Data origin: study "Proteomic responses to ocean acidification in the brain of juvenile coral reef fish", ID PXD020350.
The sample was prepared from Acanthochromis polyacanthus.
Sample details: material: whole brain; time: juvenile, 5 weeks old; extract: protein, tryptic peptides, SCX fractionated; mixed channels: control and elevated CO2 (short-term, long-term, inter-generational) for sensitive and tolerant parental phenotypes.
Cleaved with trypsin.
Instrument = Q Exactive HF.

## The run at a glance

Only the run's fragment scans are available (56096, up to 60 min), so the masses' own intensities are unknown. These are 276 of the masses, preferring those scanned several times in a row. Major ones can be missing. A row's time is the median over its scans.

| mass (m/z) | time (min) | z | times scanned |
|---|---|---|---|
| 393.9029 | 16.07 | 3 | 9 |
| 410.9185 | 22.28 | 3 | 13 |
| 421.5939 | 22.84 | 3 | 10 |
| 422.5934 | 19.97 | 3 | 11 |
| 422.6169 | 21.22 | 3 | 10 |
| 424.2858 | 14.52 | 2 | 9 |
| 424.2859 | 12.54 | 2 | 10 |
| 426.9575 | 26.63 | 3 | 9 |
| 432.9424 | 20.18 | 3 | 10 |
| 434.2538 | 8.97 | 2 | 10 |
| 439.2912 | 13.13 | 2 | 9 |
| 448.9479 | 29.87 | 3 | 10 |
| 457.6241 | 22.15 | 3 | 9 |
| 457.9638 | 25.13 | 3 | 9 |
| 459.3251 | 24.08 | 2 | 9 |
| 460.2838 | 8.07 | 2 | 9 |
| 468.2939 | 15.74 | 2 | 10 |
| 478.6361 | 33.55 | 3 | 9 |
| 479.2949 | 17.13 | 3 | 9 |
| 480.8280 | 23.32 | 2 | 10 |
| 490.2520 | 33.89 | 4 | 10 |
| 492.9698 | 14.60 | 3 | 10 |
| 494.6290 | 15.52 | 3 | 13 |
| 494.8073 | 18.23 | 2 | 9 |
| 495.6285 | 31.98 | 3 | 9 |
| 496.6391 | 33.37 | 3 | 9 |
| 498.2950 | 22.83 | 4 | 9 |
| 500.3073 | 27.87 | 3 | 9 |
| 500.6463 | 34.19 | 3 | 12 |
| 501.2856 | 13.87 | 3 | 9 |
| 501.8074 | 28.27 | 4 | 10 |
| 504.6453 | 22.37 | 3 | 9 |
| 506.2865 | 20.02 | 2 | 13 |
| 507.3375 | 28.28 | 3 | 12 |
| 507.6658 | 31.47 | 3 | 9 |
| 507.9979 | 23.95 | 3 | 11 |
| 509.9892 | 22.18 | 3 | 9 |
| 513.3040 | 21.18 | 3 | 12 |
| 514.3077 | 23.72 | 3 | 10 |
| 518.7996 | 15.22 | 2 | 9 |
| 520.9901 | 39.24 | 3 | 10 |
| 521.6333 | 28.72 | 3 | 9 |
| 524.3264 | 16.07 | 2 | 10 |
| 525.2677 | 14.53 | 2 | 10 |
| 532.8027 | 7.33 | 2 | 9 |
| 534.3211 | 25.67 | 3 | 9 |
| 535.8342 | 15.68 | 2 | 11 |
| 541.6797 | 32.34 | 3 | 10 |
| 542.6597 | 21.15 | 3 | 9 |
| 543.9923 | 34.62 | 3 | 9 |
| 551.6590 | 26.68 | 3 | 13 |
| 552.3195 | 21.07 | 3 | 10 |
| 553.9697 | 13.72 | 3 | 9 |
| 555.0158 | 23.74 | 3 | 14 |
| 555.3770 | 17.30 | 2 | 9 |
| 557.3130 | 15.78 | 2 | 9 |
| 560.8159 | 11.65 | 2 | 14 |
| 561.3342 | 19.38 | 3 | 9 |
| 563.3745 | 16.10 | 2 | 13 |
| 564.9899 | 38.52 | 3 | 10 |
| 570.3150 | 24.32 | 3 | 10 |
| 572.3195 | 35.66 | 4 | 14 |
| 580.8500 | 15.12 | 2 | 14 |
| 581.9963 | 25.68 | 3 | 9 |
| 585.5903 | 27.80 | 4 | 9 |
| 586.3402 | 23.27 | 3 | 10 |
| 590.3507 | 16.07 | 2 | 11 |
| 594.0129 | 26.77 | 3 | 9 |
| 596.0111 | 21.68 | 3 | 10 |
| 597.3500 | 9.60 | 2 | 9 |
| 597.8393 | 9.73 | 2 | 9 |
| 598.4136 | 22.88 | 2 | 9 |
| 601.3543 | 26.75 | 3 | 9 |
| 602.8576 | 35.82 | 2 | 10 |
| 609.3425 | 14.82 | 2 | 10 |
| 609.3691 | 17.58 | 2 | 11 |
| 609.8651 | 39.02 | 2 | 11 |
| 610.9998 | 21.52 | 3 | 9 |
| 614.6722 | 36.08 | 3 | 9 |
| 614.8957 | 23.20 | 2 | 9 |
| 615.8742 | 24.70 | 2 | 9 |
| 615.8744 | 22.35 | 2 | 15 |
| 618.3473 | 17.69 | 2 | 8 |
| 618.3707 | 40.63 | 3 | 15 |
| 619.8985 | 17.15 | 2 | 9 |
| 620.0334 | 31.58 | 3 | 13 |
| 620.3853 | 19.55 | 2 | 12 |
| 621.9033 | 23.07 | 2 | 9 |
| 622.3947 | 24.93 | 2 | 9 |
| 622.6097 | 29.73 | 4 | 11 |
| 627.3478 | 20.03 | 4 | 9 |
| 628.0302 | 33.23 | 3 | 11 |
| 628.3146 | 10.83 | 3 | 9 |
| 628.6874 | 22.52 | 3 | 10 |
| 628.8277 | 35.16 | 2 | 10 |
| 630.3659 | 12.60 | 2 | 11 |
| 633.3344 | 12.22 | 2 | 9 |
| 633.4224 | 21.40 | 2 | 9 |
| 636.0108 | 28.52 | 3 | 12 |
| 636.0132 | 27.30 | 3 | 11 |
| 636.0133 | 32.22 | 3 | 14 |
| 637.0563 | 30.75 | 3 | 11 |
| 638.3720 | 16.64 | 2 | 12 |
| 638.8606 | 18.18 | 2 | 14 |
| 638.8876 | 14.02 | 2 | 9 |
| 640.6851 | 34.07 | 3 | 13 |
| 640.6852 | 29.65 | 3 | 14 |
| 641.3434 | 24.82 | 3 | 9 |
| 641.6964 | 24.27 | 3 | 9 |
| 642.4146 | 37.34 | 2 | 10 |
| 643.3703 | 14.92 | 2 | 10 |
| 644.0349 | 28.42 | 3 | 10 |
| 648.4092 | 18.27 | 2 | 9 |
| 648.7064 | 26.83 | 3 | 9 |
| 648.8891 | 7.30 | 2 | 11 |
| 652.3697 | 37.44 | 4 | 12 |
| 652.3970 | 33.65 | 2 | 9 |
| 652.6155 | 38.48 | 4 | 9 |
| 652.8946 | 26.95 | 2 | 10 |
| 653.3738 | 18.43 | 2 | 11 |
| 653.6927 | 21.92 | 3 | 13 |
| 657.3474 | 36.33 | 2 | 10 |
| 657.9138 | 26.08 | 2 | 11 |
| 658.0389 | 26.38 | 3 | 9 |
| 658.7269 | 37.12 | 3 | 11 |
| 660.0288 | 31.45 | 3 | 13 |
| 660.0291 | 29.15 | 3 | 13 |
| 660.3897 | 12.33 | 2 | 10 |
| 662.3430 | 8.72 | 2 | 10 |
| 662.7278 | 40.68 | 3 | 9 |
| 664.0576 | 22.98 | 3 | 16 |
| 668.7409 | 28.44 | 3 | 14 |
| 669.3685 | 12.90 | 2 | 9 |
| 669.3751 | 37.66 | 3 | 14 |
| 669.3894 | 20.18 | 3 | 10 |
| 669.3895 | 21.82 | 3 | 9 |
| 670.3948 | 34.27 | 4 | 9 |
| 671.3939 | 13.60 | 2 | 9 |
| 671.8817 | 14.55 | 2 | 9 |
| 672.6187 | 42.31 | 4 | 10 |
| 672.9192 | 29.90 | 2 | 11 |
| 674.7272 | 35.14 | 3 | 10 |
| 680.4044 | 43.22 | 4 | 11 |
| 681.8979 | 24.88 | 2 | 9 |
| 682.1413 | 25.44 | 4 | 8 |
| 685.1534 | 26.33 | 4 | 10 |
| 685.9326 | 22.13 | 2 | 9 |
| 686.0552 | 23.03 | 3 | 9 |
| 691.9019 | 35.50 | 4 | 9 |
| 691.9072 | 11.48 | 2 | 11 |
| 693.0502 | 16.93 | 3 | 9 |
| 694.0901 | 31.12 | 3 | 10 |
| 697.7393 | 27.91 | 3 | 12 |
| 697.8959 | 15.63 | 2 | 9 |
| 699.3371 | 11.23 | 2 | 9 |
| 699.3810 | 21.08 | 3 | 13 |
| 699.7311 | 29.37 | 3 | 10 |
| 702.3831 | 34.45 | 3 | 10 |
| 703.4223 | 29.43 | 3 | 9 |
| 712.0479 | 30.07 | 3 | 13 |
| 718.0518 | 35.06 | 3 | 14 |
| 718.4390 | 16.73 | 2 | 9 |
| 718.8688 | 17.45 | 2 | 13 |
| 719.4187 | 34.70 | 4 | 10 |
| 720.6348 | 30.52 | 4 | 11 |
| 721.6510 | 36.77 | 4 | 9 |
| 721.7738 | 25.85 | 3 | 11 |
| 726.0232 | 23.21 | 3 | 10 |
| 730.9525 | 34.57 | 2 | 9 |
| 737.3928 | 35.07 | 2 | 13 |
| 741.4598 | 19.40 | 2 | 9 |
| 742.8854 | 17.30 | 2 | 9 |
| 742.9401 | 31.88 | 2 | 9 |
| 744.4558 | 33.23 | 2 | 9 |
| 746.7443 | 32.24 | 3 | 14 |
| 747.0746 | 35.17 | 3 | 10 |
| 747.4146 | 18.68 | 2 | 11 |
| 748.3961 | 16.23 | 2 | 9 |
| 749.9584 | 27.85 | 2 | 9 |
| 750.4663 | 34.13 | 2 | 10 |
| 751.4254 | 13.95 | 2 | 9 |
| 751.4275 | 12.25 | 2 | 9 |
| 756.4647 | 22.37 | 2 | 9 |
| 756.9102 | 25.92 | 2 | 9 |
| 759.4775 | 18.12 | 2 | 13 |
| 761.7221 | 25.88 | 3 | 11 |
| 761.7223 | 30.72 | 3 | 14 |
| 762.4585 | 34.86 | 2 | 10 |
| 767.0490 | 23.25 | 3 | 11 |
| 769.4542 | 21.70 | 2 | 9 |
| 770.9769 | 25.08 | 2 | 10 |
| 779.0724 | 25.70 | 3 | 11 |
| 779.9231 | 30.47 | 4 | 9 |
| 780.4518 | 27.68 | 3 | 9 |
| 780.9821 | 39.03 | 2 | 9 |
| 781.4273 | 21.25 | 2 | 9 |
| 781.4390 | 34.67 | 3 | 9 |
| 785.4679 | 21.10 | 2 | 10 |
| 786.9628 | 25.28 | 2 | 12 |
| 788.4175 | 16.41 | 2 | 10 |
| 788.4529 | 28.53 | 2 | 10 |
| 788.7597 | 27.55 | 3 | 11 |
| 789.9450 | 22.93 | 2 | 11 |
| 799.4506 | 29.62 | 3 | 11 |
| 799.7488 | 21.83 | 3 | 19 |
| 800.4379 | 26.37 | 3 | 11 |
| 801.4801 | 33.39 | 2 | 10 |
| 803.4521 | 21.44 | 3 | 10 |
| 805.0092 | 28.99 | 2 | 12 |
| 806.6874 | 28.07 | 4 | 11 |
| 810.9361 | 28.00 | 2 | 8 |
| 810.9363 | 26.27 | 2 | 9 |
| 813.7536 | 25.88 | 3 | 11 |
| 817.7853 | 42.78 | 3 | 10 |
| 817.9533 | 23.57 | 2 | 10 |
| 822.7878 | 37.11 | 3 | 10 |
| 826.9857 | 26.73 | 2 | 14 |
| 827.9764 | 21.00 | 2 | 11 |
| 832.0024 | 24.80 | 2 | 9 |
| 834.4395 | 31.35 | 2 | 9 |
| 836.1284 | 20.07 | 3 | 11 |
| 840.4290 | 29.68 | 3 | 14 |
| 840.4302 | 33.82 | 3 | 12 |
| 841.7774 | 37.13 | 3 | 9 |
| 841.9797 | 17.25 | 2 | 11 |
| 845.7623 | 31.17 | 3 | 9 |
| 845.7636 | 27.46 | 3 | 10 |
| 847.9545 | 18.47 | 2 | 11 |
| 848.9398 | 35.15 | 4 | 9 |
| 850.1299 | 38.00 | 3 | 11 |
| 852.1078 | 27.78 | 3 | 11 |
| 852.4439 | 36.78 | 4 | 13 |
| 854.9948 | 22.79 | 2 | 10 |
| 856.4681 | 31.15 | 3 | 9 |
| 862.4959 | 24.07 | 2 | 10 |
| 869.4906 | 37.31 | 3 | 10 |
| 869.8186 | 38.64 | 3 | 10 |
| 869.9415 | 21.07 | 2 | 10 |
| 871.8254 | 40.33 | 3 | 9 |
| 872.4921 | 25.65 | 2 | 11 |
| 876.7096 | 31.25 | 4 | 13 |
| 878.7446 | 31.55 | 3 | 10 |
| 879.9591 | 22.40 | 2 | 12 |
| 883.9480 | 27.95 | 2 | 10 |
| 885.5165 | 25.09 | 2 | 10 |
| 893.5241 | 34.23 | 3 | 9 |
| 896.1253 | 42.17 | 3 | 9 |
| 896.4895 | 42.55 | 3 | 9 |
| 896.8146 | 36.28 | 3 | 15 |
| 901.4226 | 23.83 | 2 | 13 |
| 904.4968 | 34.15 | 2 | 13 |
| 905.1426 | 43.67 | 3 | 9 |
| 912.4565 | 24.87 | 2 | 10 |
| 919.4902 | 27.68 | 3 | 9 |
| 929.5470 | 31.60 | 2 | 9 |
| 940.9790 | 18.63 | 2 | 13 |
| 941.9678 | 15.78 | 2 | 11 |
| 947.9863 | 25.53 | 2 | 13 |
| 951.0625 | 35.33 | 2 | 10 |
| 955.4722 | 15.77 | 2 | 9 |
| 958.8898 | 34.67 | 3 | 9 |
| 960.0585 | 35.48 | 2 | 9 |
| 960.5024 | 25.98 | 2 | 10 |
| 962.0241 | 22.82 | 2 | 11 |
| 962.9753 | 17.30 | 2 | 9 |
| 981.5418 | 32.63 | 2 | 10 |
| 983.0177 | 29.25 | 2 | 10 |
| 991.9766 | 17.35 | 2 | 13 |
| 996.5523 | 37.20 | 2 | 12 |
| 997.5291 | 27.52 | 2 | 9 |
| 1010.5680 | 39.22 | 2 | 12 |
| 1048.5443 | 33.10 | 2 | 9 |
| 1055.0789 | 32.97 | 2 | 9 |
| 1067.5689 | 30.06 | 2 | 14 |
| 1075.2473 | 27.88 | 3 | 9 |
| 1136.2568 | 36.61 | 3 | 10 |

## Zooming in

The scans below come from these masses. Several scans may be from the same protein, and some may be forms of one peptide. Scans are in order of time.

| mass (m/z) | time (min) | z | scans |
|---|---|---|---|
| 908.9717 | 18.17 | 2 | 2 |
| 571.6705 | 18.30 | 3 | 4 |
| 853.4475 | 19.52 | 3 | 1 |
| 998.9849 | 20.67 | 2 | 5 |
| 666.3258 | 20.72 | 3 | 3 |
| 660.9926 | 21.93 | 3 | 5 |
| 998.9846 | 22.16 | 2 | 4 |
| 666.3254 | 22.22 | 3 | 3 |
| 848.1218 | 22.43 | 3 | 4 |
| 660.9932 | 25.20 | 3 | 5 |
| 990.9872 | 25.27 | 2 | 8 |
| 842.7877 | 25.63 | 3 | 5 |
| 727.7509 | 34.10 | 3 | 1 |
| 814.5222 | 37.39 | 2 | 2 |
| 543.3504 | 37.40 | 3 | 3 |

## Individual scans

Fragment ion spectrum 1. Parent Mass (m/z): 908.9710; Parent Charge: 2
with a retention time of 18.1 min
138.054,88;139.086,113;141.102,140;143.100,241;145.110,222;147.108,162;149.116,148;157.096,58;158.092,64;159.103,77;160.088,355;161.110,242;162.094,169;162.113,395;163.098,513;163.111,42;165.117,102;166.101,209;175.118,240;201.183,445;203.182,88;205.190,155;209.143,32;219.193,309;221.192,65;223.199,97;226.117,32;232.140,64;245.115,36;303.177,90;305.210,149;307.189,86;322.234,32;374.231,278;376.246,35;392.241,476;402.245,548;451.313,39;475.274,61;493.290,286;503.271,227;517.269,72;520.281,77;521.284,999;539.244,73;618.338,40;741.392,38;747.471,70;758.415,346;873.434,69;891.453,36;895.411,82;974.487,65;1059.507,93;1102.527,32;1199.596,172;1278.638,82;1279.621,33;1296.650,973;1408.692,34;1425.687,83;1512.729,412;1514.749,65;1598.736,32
Possible peptides:
  (itraq8)-SEPPQTDQLDVAGR (confidence 99%)
Source protein: Phosphofurin acidic cluster sorting protein 1 (A0A3Q1FJM6)
Peak assignments:
521.284 → b2
1296.650 → y12
402.245 → y4
392.241 → b1
758.415 → y7
493.290 → a2
175.118 → y1
503.271 → b2-H2O
1199.596 → y11
305.210 → intact tag
1059.507 → b7
303.177 → y3
1425.687 → y13
1278.638 → y12-H2O
539.244 → internal PPQTD
517.269 → y5
873.434 → y8
1514.749 → b11
974.487 → y9
158.092 → y1-NH3
232.140 → y2
618.338 → b3
741.392 → y7-NH3
1279.621 → y12-NH3
226.117 → internal PQ

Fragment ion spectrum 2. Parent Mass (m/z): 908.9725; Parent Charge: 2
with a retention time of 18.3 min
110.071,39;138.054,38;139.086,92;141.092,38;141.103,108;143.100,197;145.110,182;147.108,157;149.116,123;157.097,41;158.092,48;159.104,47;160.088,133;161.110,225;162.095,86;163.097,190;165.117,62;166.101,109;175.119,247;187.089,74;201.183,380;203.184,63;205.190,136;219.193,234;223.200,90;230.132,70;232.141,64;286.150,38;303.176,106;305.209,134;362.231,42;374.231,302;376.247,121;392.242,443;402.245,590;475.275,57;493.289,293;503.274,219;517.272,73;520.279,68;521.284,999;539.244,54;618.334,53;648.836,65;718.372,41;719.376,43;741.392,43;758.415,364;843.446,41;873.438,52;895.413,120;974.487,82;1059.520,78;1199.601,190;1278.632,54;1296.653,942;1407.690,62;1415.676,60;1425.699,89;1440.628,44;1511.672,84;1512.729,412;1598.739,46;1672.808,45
The same precursor as scan 1 and at about the same time. Recurring here: that scan's y4, y5, y7, y8, y9, y11, y12 and y13.
Possible peptides:
  (itraq8)-SEPPQTDQLDVAGR (confidence 99%)
Source protein: Phosphofurin acidic cluster sorting protein 1 (A0A3Q1FJM6)
Peak assignments:
521.284 → b2
1296.653 → y12
402.245 → y4
392.242 → b1
758.415 → y7
493.289 → a2
175.119 → y1
503.274 → b2-H2O
1199.601 → y11
305.209 → intact tag
303.176 → y3
1425.699 → y13
974.487 → y9
1059.520 → b7
517.272 → y5
648.836 → y12(2+)
232.141 → y2
1407.690 → y13-H2O
1415.676 → b10
539.244 → internal PPQTD
1278.632 → y12-H2O
618.334 → b3
873.438 → y8
158.092 → y1-NH3
741.392 → y7-NH3
843.446 → b5
286.150 → y3-NH3

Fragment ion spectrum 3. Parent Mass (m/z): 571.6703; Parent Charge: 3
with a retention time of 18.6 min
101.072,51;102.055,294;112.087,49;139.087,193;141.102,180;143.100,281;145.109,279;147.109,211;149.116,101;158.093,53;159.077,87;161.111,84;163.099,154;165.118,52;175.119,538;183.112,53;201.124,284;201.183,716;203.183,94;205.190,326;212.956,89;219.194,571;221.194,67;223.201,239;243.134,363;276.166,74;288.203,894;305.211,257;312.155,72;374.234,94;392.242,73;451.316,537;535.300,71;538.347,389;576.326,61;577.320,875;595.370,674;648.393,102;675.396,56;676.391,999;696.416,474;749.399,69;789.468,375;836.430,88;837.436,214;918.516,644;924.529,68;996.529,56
Possible peptides: no peptide assigned

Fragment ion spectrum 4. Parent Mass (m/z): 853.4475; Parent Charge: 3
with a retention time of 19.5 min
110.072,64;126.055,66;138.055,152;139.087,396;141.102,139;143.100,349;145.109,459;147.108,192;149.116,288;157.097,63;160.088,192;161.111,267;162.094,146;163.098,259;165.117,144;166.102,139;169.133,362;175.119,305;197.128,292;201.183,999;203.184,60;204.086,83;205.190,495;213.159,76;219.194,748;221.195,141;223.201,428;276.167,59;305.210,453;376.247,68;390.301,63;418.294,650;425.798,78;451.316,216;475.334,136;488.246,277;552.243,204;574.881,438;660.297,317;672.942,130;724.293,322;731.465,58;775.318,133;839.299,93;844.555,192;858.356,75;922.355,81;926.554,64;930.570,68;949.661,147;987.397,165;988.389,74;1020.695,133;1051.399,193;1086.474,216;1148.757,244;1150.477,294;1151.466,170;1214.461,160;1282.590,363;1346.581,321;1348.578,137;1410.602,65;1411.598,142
Possible peptides:
  (itraq8)-IK(itraq8)VAQPVVEM(ox)DGDEM(ox)TR (confidence 99%)
Source protein: Isocitrate dehydrogenase [NADP] (A0A3Q1G8R7)
Peak assignments:
418.294 → b1
305.210 → intact tag
574.881 → b5(2+)
724.293 → y6
1346.581 → y12-CH4SO
175.119 → y1
488.246 → y4-CH4SO
1148.757 → b5
552.243 → y4
1051.399 → y9-CH4SO
1214.461 → y10
949.661 → b3
475.334 → b3(2+)
775.318 → y7-CH4SO
1020.695 → b4
672.942 → b7(2+)
922.355 → y8-CH4SO
425.798 → b2(2+)
390.301 → a1
276.167 → y2
731.465 → internal K(itraq8)VAQ

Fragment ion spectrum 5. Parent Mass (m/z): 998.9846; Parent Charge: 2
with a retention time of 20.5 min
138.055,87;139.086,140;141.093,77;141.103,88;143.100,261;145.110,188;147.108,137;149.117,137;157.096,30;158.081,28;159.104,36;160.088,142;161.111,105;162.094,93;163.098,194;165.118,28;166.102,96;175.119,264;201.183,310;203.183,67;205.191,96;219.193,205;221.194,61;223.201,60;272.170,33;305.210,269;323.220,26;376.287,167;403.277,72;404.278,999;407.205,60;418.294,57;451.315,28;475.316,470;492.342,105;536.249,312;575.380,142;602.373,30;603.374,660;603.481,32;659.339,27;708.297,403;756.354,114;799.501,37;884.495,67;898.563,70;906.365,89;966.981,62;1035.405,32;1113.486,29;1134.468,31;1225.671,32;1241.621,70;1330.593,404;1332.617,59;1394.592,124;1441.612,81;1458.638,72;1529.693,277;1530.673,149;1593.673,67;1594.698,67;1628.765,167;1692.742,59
Possible peptides:
  (itraq8)-VAQPVVEM(ox)DGDEMTR (confidence 99%)
Source protein: Isocitrate dehydrogenase [NADP] (A0A3Q1G8R7)
Peak assignments:
404.278 → b1
603.374 → b3
475.316 → b2
1330.593 → y12-CH4SO
708.297 → y6
536.249 → y4
1529.693 → y14-CH4SO
305.210 → intact tag
175.119 → y1
376.287 → a1
575.380 → a3
1394.592 → y12
906.365 → y8-CH4SO
898.563 → b6
1593.673 → y14
966.981 → precursor-CH4SO(2+)
407.205 → y3
799.501 → b5
1225.671 → b9-CH4SO
1035.405 → y9-CH4SO
1134.468 → y10-CH4SO

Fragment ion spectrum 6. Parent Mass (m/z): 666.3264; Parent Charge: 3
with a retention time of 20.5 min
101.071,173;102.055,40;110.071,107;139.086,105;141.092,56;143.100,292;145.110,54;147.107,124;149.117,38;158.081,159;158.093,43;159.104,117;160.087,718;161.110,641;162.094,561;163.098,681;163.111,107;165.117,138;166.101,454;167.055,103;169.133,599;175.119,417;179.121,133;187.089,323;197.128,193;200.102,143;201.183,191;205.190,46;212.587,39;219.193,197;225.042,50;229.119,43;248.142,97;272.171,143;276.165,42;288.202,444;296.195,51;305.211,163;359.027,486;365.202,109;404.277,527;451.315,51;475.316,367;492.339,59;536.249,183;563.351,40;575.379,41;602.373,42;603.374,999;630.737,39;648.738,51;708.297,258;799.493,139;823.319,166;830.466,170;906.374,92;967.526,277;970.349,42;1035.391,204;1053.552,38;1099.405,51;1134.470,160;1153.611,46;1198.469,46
Same neutral mass as scan 5, in a different charge state and at about the same time. Recurring here: that scan's b1, b2, b3, b5, y1, y4 and y6.
Possible peptides:
  (itraq8)-VAQPVVEM(ox)DGDEMTR (confidence 99%)
Source protein: Isocitrate dehydrogenase [NADP] (A0A3Q1G8R7)
Peak assignments:
603.374 → b3
404.277 → b1
175.119 → y1
475.316 → b2
708.297 → y6
536.249 → y4
101.071 → Q immonium
823.319 → y7
305.211 → intact tag
1134.470 → y10-CH4SO
799.493 → b5
1099.405 → y9
296.195 → internal PVV
1198.469 → y10
158.093 → y1-NH3
970.349 → y8
276.165 → y2
575.379 → a3
102.055 → E immonium

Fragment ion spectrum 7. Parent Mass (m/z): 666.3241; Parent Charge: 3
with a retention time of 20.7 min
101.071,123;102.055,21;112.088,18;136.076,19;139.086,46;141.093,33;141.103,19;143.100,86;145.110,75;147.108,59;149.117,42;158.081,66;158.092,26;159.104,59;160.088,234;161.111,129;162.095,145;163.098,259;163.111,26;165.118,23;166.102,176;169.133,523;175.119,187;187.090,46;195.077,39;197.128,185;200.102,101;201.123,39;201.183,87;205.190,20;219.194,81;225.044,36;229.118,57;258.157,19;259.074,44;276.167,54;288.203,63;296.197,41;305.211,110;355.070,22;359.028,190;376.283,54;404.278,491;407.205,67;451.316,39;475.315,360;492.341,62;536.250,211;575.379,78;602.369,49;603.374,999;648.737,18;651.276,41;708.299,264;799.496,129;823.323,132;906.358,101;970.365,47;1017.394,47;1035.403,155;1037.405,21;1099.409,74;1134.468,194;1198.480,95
Same neutral mass as scan 5, at another charge and at about the same time. The peaks in common include scan 5's b1, b2, b3, b5, y1, y3, y4 and y6.
Possible peptides:
  (itraq8)-VAQPVVEM(ox)DGDEMTR (confidence 99%)
Source protein: Isocitrate dehydrogenase [NADP] (A0A3Q1G8R7)
Peak assignments:
603.374 → b3
169.133 → internal PV-CO
404.278 → b1
475.315 → b2
708.299 → y6
536.250 → y4
1134.468 → y10-CH4SO
175.119 → y1
197.128 → internal PV
1035.403 → y9-CH4SO
823.323 → y7
799.496 → b5
101.071 → Q immonium
305.211 → intact tag
906.358 → y8-CH4SO
200.102 → internal AQ
1198.480 → y10
575.379 → a3
1099.409 → y9
407.205 → y3
229.118 → internal VE
276.167 → y2
376.283 → a1
970.365 → y8
651.276 → y5
296.197 → internal PVV
201.123 → internal VE-CO
158.092 → y1-NH3
102.055 → E immonium
258.157 → y2-H2O
112.088 → R-NH3 immonium

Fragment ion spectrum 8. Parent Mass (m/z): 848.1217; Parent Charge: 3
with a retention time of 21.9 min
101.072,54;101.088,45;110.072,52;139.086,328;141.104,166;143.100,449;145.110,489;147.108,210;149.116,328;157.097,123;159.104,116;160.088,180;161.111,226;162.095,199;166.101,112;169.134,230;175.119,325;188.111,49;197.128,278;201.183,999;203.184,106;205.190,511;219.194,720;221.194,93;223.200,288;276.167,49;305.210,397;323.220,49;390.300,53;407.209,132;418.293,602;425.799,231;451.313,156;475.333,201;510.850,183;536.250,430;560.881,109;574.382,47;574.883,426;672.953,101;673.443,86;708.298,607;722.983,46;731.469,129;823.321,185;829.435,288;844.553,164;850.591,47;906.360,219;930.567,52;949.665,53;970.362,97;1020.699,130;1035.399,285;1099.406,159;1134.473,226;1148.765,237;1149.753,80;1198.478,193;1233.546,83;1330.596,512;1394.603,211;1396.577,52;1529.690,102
Compared with scan 4, the neutral mass is about 15.98 Da lighter. Shared peaks include scan 4's b3, b3(2+), b4, b5, b5(2+), b7(2+), y1 and y2. Moved by the same mass: scan 4's y6 to 708.298, y10 to 1198.478.
Possible peptides:
  (itraq8)-IK(itraq8)VAQPVVEM(ox)DGDEMTR (confidence 99%)
Source protein: Isocitrate dehydrogenase [NADP] (A0A3Q1G8R7)
Peak assignments:
708.298 → y6
418.293 → b1
1330.596 → y12-CH4SO
536.250 → y4
574.883 → b5(2+)
175.119 → y1
1035.399 → y9-CH4SO
1148.765 → b5
425.799 → b2(2+)
1134.473 → y10-CH4SO
906.360 → y8-CH4SO
1394.603 → y12
475.333 → b3(2+)
1198.478 → y10
823.321 → y7
510.850 → b4(2+)
1099.406 → y9
407.209 → y3
1020.699 → b4
731.469 → internal K(itraq8)VAQ
1529.690 → y14-CH4SO
672.953 → b7(2+)
970.362 → y8
1233.546 → y11-CH4SO
101.072 → Q immonium
949.665 → b3
390.300 → a1
276.167 → y2
850.591 → b2

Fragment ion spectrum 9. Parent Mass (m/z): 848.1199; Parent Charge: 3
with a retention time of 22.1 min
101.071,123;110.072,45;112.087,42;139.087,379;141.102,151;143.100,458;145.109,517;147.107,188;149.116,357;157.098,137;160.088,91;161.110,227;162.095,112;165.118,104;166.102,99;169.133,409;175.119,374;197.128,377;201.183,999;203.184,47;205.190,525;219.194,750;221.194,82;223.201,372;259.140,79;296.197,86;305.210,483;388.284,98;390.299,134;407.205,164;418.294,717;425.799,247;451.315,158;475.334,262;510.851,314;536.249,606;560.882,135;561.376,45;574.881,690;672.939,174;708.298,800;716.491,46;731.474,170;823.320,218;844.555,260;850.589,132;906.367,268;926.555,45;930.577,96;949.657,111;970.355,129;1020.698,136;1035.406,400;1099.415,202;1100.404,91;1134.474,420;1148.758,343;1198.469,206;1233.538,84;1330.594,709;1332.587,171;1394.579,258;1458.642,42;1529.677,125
Same precursor as scan 8 and at about the same time. Shared peaks include that scan's y1, y3, y4, y6, y7, y8, y10 and y12.
Possible peptides:
  (itraq8)-IK(itraq8)VAQPVVEM(ox)DGDEMTR (confidence 99%)
Source protein: Isocitrate dehydrogenase [NADP] (A0A3Q1G8R7)
Peak assignments:
708.298 → y6
418.294 → b1
1330.594 → y12-CH4SO
574.881 → b5(2+)
536.249 → y4
305.210 → intact tag
1134.474 → y10-CH4SO
1035.406 → y9-CH4SO
175.119 → y1
1148.758 → b5
510.851 → b4(2+)
475.334 → b3(2+)
1394.579 → y12
425.799 → b2(2+)
823.320 → y7
1198.469 → y10
672.939 → b7(2+)
407.205 → y3
1020.698 → b4
390.299 → a1
850.589 → b2
970.355 → y8
1529.677 → y14-CH4SO
101.071 → Q immonium
949.657 → b3
296.197 → internal PVV
1233.538 → y11-CH4SO
259.140 → y2-NH3
1458.642 → y13-CH4SO
112.087 → R-NH3 immonium

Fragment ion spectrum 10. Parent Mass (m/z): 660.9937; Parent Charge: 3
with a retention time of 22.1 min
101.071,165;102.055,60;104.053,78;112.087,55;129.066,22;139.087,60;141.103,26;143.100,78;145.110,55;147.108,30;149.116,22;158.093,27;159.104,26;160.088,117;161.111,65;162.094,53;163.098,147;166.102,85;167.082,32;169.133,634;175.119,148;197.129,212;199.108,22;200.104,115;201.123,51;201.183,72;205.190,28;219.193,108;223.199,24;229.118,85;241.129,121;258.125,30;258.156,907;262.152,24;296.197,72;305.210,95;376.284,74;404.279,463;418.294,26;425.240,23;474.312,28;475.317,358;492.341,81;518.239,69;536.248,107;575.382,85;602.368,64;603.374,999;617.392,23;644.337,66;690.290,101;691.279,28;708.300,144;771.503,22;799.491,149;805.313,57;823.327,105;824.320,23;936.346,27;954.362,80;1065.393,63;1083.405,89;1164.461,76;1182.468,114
Compared with scan 7, the neutral mass is about 15.99 Da lighter. The peaks in common include that scan's b1, b2, b3, b5, y1, y4, y6 and y7. Moved by the same mass: scan 7's y8 to 954.362, y9 to 1083.405, y10 to 1182.468.
Possible peptides:
  (itraq8)-VAQPVVEMDGDEMTR (confidence 99%)
Source protein: Isocitrate dehydrogenase [NADP] (A0A3Q1G8R7)
Peak assignments:
603.374 → b3
258.156 → y2-H2O
169.133 → internal PV-CO
404.279 → b1
475.317 → b2
197.129 → internal PV
101.071 → Q immonium
799.491 → b5
175.119 → y1
708.300 → y6
200.104 → internal AQ
1182.468 → y10
536.248 → y4
823.327 → y7
690.290 → y6-H2O
305.210 → intact tag
1083.405 → y9
575.382 → a3
229.118 → internal VE
954.362 → y8
104.053 → M immonium
1164.461 → y10-H2O
376.284 → a1
296.197 → internal PVV
518.239 → y4-H2O
1065.393 → y9-H2O
102.055 → E immonium
805.313 → y7-H2O
112.087 → R-NH3 immonium
201.123 → internal VE-CO
936.346 → y8-H2O
158.093 → y1-NH3
425.240 → internal PVVE
771.503 → a5

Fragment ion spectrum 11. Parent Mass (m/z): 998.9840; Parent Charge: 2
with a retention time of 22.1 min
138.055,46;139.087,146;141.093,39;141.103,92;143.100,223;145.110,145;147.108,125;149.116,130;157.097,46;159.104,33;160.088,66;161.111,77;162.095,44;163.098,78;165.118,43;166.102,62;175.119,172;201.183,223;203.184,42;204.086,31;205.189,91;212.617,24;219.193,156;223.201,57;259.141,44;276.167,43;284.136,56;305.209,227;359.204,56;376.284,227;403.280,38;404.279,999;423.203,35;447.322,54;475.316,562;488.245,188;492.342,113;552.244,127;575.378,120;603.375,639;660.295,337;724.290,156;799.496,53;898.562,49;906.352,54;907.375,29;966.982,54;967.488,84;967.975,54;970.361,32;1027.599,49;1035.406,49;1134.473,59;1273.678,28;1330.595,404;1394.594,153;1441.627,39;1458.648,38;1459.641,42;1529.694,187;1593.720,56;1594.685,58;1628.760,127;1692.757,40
The same precursor as scan 5, but 2 min later. A modification may sit on another residue here, which would move the fragments between the two sites. Shared peaks include that scan's b1, b2, b3, b5, b6, y1 and y12.
Possible peptides:
  (itraq8)-VAQPVVEMDGDEM(ox)TR (confidence 99%)
Source protein: Isocitrate dehydrogenase [NADP] (A0A3Q1G8R7)
Peak assignments:
404.279 → b1
603.375 → b3
475.316 → b2
1330.595 → y12-CH4SO
660.295 → y6-CH4SO
305.209 → intact tag
376.284 → a1
488.245 → y4-CH4SO
1529.694 → y14-CH4SO
175.119 → y1
724.290 → y6
1394.594 → y12
552.244 → y4
575.378 → a3
967.488 → precursor-CH4SO(2+) M+1
1134.473 → y10-CH4SO
359.204 → y3-CH4SO
447.322 → a2
966.982 → precursor-CH4SO(2+)
799.496 → b5
1035.406 → y9-CH4SO
1027.599 → b7
898.562 → b6
259.141 → y2-NH3
276.167 → y2
1459.641 → y13-CH4SO M+1
1458.648 → y13-CH4SO
423.203 → y3
970.361 → y8
1273.678 → b9

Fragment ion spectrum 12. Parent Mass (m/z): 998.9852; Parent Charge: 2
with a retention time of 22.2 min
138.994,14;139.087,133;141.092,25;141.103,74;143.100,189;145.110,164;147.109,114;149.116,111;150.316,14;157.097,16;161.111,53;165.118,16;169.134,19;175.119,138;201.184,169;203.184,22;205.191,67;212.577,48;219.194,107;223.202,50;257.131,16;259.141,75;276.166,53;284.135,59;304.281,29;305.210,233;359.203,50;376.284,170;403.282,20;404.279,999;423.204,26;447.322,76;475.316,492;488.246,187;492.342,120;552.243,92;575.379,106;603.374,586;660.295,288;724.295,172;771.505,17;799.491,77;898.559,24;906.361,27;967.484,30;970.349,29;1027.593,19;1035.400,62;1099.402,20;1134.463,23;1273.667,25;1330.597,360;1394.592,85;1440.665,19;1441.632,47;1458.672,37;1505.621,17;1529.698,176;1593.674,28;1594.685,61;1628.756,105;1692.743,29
The same precursor as scan 5, but 2 min later. A modification may sit on another residue here, which would move the fragments between the two sites. Shared peaks include scan 5's b1, b2, b3, b5, b6, y1, y12 and y14.
Possible peptides:
  (itraq8)-VAQPVVEMDGDEM(ox)TR (confidence 99%)
Source protein: Isocitrate dehydrogenase [NADP] (A0A3Q1G8R7)
Peak assignments:
404.279 → b1
603.374 → b3
475.316 → b2
1330.597 → y12-CH4SO
660.295 → y6-CH4SO
305.210 → intact tag
488.246 → y4-CH4SO
724.295 → y6
376.284 → a1
175.119 → y1
575.379 → a3
552.243 → y4
1394.592 → y12
799.491 → b5
447.322 → a2
259.141 → y2-NH3
1035.400 → y9-CH4SO
276.166 → y2
359.203 → y3-CH4SO
970.349 → y8
1593.674 → y14
906.361 → y8-CH4SO
423.204 → y3
1273.667 → b9
898.559 → b6
1134.463 → y10-CH4SO
1099.402 → y9
1027.593 → b7
771.505 → a5
1505.621 → y13-NH3

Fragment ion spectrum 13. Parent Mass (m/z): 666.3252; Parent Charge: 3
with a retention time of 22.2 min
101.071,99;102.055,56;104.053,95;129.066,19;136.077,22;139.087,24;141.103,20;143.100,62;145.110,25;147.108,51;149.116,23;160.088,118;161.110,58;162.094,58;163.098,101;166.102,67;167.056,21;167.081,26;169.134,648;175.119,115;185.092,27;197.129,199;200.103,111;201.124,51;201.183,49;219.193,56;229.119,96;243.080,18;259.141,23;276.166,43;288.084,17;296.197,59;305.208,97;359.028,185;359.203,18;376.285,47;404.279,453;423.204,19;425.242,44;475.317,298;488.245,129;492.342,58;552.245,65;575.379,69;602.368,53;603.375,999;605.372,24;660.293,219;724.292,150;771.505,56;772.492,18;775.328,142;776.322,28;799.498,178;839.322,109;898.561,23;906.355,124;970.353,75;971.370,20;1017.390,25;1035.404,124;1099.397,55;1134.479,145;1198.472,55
The same neutral mass as scan 11, at another charge and at about the same time. The peaks in common include scan 11's b5, b6, y1, y2, y3, y4, y6 and y8.
Possible peptides:
  (itraq8)-VAQPVVEMDGDEM(ox)TR (confidence 99%)
Source protein: Isocitrate dehydrogenase [NADP] (A0A3Q1G8R7)
Peak assignments:
603.375 → b3
169.134 → internal PV-CO
404.279 → b1
475.317 → b2
660.293 → y6-CH4SO
197.129 → internal PV
799.498 → b5
724.292 → y6
1134.479 → y10-CH4SO
488.245 → y4-CH4SO
906.355 → y8-CH4SO
1035.404 → y9-CH4SO
175.119 → y1
200.103 → internal AQ
839.322 → y7
101.071 → Q immonium
229.119 → internal VE
104.053 → M immonium
970.353 → y8
575.379 → a3
552.245 → y4
296.197 → internal PVV
102.055 → E immonium
771.505 → a5
1099.397 → y9
1198.472 → y10
201.124 → internal VE-CO
376.285 → a1
425.242 → internal PVVE
276.166 → y2
898.561 → b6
259.141 → y2-NH3
423.204 → y3
359.203 → y3-CH4SO
288.084 → internal DGD

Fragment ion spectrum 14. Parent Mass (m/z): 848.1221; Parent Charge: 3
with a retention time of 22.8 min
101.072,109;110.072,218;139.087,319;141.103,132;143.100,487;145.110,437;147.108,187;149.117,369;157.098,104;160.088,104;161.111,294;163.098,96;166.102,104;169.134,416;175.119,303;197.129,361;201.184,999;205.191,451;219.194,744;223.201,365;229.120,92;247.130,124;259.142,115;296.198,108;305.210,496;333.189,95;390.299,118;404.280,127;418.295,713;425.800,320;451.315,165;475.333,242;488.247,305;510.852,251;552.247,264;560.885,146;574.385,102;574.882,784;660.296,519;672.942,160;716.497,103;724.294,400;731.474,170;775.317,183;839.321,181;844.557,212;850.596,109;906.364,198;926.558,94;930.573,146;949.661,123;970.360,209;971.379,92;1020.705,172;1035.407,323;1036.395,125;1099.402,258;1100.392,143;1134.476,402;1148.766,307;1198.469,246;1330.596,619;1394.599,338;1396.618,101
The same precursor as scan 8. A modification may sit on another residue here, which would move the fragments between the two sites. The peaks in common include scan 8's b5, b5(2+), b7(2+), y1, y8, y9, y10 and y12.
Possible peptides:
  (itraq8)-IK(itraq8)VAQPVVEMDGDEM(ox)TR (confidence 99%)
Source protein: Isocitrate dehydrogenase [NADP] (A0A3Q1G8R7)
Peak assignments:
574.882 → b5(2+)
418.295 → b1
1330.596 → y12-CH4SO
660.296 → y6-CH4SO
305.210 → intact tag
1134.476 → y10-CH4SO
724.294 → y6
1394.599 → y12
1035.407 → y9-CH4SO
425.800 → b2(2+)
1148.766 → b5
488.247 → y4-CH4SO
175.119 → y1
552.247 → y4
1099.402 → y9
510.852 → b4(2+)
1198.469 → y10
475.333 → b3(2+)
970.360 → y8
906.364 → y8-CH4SO
775.317 → y7-CH4SO
839.321 → y7
1020.705 → b4
731.474 → internal K(itraq8)VAQ
672.942 → b7(2+)
949.661 → b3
390.299 → a1
259.142 → y2-NH3
850.596 → b2
101.072 → Q immonium
296.198 → internal PVV

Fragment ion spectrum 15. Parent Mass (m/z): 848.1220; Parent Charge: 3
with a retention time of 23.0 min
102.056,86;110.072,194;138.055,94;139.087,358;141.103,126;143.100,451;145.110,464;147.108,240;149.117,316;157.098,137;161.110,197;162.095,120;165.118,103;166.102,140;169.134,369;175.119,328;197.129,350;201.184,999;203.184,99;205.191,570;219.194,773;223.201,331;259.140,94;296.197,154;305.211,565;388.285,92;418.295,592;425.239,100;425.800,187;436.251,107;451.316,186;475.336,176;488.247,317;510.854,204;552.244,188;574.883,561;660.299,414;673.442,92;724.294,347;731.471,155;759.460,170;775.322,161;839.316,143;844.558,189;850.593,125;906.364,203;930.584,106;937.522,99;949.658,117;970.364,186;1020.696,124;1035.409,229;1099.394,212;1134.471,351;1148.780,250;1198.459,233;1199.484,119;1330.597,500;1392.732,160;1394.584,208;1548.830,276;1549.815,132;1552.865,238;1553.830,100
The same precursor as scan 14 and at about the same time. Shared peaks include that scan's y1, y4, y6, y7, y8, y9, y10 and y12.
Possible peptides:
  (itraq8)-IK(itraq8)VAQPVVEMDGDEM(ox)TR (confidence 99%)
Source protein: Isocitrate dehydrogenase [NADP] (A0A3Q1G8R7)
Peak assignments:
418.295 → b1
305.211 → intact tag
574.883 → b5(2+)
1330.597 → y12-CH4SO
1134.471 → y10-CH4SO
724.294 → y6
175.119 → y1
488.247 → y4-CH4SO
1198.459 → y10
1099.394 → y9
1394.584 → y12
510.854 → b4(2+)
906.364 → y8-CH4SO
552.244 → y4
425.800 → b2(2+)
970.364 → y8
475.336 → b3(2+)
775.322 → y7-CH4SO
731.471 → internal K(itraq8)VAQ
296.197 → internal PVV
839.316 → y7
850.593 → b2
1020.696 → b4
949.658 → b3
425.239 → internal PVVE
259.140 → y2-NH3
102.056 → E immonium

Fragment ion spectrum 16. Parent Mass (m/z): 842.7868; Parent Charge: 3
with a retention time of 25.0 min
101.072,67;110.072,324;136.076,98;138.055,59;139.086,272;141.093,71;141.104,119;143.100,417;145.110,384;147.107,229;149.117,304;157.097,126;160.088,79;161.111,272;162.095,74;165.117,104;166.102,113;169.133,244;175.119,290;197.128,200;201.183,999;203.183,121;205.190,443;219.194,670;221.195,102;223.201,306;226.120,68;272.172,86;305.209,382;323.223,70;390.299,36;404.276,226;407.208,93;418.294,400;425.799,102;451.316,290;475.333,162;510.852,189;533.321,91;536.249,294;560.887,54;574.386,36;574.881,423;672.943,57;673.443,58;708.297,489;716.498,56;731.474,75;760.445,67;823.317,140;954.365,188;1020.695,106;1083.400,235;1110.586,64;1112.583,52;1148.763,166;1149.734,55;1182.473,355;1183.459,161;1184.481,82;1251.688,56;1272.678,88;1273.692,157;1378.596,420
Relative to scan 9, this peptide measures about 16.00 Da lighter. Recurring here: that scan's b5, b5(2+), b7(2+), y1, y3, y4, y6 and y7. Moved by the same mass: scan 9's y8 to 954.365, y10 to 1182.473, y12 to 1378.596.
Possible peptides:
  (itraq8)-IK(itraq8)VAQPVVEMDGDEMTR (confidence 99%)
Source protein: Isocitrate dehydrogenase [NADP] (A0A3Q1G8R7)
Peak assignments:
708.297 → y6
574.881 → b5(2+)
1378.596 → y12
418.294 → b1
305.209 → intact tag
1182.473 → y10
536.249 → y4
175.119 → y1
1083.400 → y9
510.852 → b4(2+)
954.365 → y8
1148.763 → b5
475.333 → b3(2+)
823.317 → y7
1020.695 → b4
425.799 → b2(2+)
407.208 → y3
731.474 → internal K(itraq8)VAQ
101.072 → Q immonium
673.443 → b7(2+) M+1
672.943 → b7(2+)
390.299 → a1

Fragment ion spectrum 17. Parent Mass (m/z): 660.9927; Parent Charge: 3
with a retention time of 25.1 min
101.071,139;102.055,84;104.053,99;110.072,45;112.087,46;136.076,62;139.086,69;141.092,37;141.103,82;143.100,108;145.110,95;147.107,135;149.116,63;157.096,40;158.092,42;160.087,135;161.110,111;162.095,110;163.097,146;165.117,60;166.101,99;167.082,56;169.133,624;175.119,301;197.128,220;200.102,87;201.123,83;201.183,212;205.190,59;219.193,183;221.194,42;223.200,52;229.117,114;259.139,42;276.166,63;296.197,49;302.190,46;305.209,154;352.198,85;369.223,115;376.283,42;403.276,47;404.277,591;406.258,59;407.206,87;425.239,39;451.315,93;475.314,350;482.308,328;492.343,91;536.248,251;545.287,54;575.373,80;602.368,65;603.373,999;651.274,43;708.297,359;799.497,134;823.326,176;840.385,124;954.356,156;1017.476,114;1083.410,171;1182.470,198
The same precursor as scan 10, but 3 min later. Shared peaks include that scan's b5, y1, y4, y6, y7, y8, y9 and y10.
Possible peptides:
  (itraq8)-VAQPVVEMDGDEMTR (confidence 99%)
Source protein: Isocitrate dehydrogenase [NADP] (A0A3Q1G8R7)
Peak assignments:
603.373 → b3
169.133 → internal PV-CO
404.277 → b1
708.297 → y6
475.314 → b2
175.119 → y1
536.248 → y4
197.128 → internal PV
1182.470 → y10
823.326 → y7
1083.410 → y9
954.356 → y8
305.209 → intact tag
101.071 → Q immonium
799.497 → b5
229.117 → internal VE
104.053 → M immonium
200.102 → internal AQ
407.206 → y3
102.055 → E immonium
201.123 → internal VE-CO
575.373 → a3
276.166 → y2
296.197 → internal PVV
112.087 → R-NH3 immonium
651.274 → y5
376.283 → a1
158.092 → y1-NH3
259.139 → y2-NH3
425.239 → internal PVVE

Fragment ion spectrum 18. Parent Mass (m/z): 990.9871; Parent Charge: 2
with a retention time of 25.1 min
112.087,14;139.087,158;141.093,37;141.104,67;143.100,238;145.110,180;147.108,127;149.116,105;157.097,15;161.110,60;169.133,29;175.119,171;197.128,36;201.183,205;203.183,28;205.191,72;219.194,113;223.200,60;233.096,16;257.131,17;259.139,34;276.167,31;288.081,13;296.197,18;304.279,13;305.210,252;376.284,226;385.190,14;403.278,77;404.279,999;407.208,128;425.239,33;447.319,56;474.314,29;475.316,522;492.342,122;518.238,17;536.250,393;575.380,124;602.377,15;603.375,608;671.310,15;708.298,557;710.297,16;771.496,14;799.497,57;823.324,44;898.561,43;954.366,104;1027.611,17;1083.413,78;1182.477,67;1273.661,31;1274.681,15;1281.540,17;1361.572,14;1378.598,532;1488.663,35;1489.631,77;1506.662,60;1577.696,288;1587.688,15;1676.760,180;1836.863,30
Same neutral mass as scan 10, at another charge, but 3 min later. Recurring here: that scan's b5, y1, y4, y6, y7, y8, y9 and y10.
Possible peptides:
  (itraq8)-VAQPVVEMDGDEMTR (confidence 99%)
Source protein: Isocitrate dehydrogenase [NADP] (A0A3Q1G8R7)
Peak assignments:
404.279 → b1
603.375 → b3
708.298 → y6
1378.598 → y12
475.316 → b2
536.250 → y4
1577.696 → y14
305.210 → intact tag
376.284 → a1
175.119 → y1
407.208 → y3
575.380 → a3
954.366 → y8
1083.413 → y9
1489.631 → y13-NH3
1182.477 → y10
1506.662 → y13
799.497 → b5
447.319 → a2
823.324 → y7
898.561 → b6
197.128 → internal PV
1488.663 → y13-H2O
259.139 → y2-NH3
425.239 → internal PVVE
1273.661 → b9
276.167 → y2
169.133 → internal PV-CO
296.197 → internal PVV
518.238 → y4-H2O
1027.611 → b7
1281.540 → y11
233.096 → internal MT
671.310 → internal PVVEMD
1361.572 → y12-NH3
112.087 → R-NH3 immonium
288.081 → internal DGD

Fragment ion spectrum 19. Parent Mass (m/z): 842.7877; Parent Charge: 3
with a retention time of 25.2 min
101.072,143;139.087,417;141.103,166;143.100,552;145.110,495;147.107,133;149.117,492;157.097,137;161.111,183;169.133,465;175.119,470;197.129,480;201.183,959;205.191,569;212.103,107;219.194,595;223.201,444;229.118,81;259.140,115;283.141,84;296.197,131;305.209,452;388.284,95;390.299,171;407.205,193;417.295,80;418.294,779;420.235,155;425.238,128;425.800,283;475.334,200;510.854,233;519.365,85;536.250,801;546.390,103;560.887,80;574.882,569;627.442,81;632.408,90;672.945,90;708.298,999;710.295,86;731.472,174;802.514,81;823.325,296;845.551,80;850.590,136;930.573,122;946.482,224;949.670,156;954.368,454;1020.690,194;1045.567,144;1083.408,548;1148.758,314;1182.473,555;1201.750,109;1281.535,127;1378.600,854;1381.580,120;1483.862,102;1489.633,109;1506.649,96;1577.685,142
Same precursor as scan 16 and at about the same time. The peaks in common include that scan's y3, y4, y6, y7, y8, y9, y10 and y12.
Possible peptides:
  (itraq8)-IK(itraq8)VAQPVVEMDGDEMTR (confidence 99%)
Source protein: Isocitrate dehydrogenase [NADP] (A0A3Q1G8R7)
Peak assignments:
708.298 → y6
1378.600 → y12
536.250 → y4
418.294 → b1
574.882 → b5(2+)
1182.473 → y10
1083.408 → y9
197.129 → internal PV
175.119 → y1
169.133 → internal PV-CO
954.368 → y8
305.209 → intact tag
1148.758 → b5
823.325 → y7
425.800 → b2(2+)
510.854 → b4(2+)
475.334 → b3(2+)
1020.690 → b4
407.205 → y3
731.472 → internal K(itraq8)VAQ
390.299 → a1
949.670 → b3
101.072 → Q immonium
1577.685 → y14
850.590 → b2
296.197 → internal PVV
425.238 → internal PVVE
1281.535 → y11
259.140 → y2-NH3
1489.633 → y13-NH3
1506.649 → y13
672.945 → b7(2+)
229.118 → internal VE
417.295 → b2-NH3(2+)

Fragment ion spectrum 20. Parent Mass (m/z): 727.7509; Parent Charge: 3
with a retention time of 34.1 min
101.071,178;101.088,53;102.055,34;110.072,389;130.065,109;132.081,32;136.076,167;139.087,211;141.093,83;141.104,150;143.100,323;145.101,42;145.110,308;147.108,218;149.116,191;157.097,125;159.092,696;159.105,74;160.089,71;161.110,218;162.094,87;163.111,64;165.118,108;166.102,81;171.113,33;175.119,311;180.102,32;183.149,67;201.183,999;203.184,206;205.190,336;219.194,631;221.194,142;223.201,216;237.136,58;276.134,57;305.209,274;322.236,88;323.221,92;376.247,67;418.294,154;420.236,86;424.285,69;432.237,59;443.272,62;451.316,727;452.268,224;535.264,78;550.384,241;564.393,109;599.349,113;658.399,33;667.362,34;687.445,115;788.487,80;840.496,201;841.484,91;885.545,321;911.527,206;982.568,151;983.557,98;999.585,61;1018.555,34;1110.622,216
Possible peptides:
  (itraq8)-FFQLAAQWPTHVK(itraq8) (confidence 99%)
Source protein: Phosphofurin acidic cluster sorting protein 1 (A0A3Q1FJM6)
Peak assignments:
451.316 → y1
159.092 → W immonium
110.072 → H immonium
885.545 → y5
305.209 → intact tag
550.384 → y2
1110.622 → b7
911.527 → b5
840.496 → b4
101.071 → Q immonium
982.568 → b6
687.445 → y3
599.349 → b2
788.487 → y4
424.285 → a1
443.272 → y5(2+)

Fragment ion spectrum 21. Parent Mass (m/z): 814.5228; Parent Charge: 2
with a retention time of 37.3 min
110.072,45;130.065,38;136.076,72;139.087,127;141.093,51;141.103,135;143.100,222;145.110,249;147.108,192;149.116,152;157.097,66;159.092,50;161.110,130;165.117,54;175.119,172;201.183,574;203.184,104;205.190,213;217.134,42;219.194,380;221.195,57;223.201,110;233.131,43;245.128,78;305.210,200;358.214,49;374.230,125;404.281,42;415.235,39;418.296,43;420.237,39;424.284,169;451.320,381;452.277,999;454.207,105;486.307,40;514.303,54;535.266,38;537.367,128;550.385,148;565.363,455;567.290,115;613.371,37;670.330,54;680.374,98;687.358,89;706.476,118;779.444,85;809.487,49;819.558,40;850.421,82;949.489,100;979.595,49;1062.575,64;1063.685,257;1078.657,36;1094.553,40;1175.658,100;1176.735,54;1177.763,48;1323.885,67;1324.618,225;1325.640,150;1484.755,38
Possible peptides:
  (itraq8)-FIPFIGVVK(itraq8) (confidence 99%)
Source protein: Phosphofurin acidic cluster sorting protein 1 (A0A3Q1FJM6)
Peak assignments:
452.277 → b1
565.363 → b2
451.320 → y1
1063.685 → y7
305.210 → intact tag
424.284 → a1
550.385 → y2
537.367 → a2
706.476 → y4
514.303 → internal PFIGV
358.214 → internal IPF
979.595 → b6
809.487 → b4
819.558 → y5
415.235 → internal PFIG
613.371 → internal PFIGVV
1078.657 → b7

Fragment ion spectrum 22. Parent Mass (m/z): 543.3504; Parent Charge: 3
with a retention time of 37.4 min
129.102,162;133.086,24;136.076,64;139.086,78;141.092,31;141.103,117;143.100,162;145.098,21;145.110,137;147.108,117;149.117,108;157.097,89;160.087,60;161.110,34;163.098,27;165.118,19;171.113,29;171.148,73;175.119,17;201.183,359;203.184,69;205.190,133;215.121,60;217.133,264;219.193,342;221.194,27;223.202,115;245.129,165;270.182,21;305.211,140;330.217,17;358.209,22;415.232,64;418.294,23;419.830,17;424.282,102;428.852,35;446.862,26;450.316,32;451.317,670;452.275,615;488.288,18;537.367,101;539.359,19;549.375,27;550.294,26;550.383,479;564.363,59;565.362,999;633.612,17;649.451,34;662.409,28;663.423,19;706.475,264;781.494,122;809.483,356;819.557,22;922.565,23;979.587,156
Same neutral mass as scan 21, in a different charge state and at about the same time. Recurring here: that scan's b1, b2, b4, b6, y1, y2, y4 and y5.
Possible peptides:
  (itraq8)-FIPFIGVVK(itraq8) (confidence 99%)
Source protein: Phosphofurin acidic cluster sorting protein 1 (A0A3Q1FJM6)
Peak assignments:
565.362 → b2
451.317 → y1
452.275 → b1
550.383 → y2
809.483 → b4
706.475 → y4
217.133 → internal PF-CO
245.129 → internal PF
129.102 → internal GV-CO
979.587 → b6
305.211 → intact tag
424.282 → a1
537.367 → a2
157.097 → internal GV
415.232 → internal PFIG
649.451 → y3
171.113 → internal IG
662.409 → b3
922.565 → b5
358.209 → internal IPF
819.557 → y5
270.182 → internal IGV

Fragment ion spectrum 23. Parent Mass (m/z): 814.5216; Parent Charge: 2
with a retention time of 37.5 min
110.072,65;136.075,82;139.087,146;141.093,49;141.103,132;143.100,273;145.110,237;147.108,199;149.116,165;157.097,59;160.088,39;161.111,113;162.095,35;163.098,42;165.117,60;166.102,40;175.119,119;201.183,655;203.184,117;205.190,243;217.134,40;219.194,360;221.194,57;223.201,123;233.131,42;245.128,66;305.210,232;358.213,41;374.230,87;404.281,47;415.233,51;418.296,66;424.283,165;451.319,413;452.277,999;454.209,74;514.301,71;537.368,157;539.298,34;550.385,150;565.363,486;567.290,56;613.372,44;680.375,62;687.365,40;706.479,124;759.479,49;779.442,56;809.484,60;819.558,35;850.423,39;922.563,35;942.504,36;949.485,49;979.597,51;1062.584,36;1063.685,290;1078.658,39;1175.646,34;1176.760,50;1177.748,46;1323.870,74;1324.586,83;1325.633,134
The same neutral mass as scan 22, in a different charge state and at about the same time. Recurring here: that scan's b2, b4, b5, b6, y1, y2, y4 and y5.
Possible peptides:
  (itraq8)-FIPFIGVVK(itraq8) (confidence 99%)
Source protein: Phosphofurin acidic cluster sorting protein 1 (A0A3Q1FJM6)
Peak assignments:
452.277 → b1
565.363 → b2
451.319 → y1
1063.685 → y7
305.210 → intact tag
424.283 → a1
537.368 → a2
550.385 → y2
706.479 → y4
514.301 → internal PFIGV
809.484 → b4
979.597 → b6
415.233 → internal PFIG
1176.760 → y8
1177.748 → b8
613.372 → internal PFIGVV
358.213 → internal IPF
1078.658 → b7
922.563 → b5
819.558 → y5

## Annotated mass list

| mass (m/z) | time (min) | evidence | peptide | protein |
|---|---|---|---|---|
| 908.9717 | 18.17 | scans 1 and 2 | (itraq8)-SEPPQTDQLDVAGR | Phosphofurin acidic cluster sorting protein 1 (A0A3Q1FJM6) |
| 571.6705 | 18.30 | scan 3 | unassigned | - |
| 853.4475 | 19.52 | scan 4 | (itraq8)-IK(itraq8)VAQPVVEM(ox)DGDEM(ox)TR | Isocitrate dehydrogenase [NADP] (A0A3Q1G8R7) |
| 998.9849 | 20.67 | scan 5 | (itraq8)-VAQPVVEM(ox)DGDEMTR | Isocitrate dehydrogenase [NADP] (A0A3Q1G8R7) |
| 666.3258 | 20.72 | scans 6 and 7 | (itraq8)-VAQPVVEM(ox)DGDEMTR | Isocitrate dehydrogenase [NADP] (A0A3Q1G8R7) |
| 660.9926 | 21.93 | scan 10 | (itraq8)-VAQPVVEMDGDEMTR | Isocitrate dehydrogenase [NADP] (A0A3Q1G8R7) |
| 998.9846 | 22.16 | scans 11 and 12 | (itraq8)-VAQPVVEMDGDEM(ox)TR | Isocitrate dehydrogenase [NADP] (A0A3Q1G8R7) |
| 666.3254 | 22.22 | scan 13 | (itraq8)-VAQPVVEMDGDEM(ox)TR | Isocitrate dehydrogenase [NADP] (A0A3Q1G8R7) |
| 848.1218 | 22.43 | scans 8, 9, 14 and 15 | (itraq8)-IK(itraq8)VAQPVVEM(ox)DGDEMTR | Isocitrate dehydrogenase [NADP] (A0A3Q1G8R7) |
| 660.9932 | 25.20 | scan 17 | (itraq8)-VAQPVVEMDGDEMTR | Isocitrate dehydrogenase [NADP] (A0A3Q1G8R7) |
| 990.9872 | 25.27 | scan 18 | (itraq8)-VAQPVVEMDGDEMTR | Isocitrate dehydrogenase [NADP] (A0A3Q1G8R7) |
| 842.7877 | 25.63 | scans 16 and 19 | (itraq8)-IK(itraq8)VAQPVVEMDGDEMTR | Isocitrate dehydrogenase [NADP] (A0A3Q1G8R7) |
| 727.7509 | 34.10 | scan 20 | (itraq8)-FFQLAAQWPTHVK(itraq8) | Phosphofurin acidic cluster sorting protein 1 (A0A3Q1FJM6) |
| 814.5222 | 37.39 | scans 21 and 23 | (itraq8)-FIPFIGVVK(itraq8) | Phosphofurin acidic cluster sorting protein 1 (A0A3Q1FJM6) |
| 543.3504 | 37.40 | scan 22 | (itraq8)-FIPFIGVVK(itraq8) | Phosphofurin acidic cluster sorting protein 1 (A0A3Q1FJM6) |

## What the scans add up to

- Scans 1, 2, 20, 21, 22 and 23: 3 peptides of Phosphofurin acidic cluster sorting protein 1 (A0A3Q1FJM6). These scans cover residues 631-644, 680-688 and 879-891 of its 905 residues.
- Scans 4, 5, 6, 7, 8, 9, 10, 11, 12, 13, 14, 15, 16, 17, 18 and 19: 2 peptides of Isocitrate dehydrogenase [NADP] (A0A3Q1G8R7). These scans cover residues 45-61 of its 452 residues.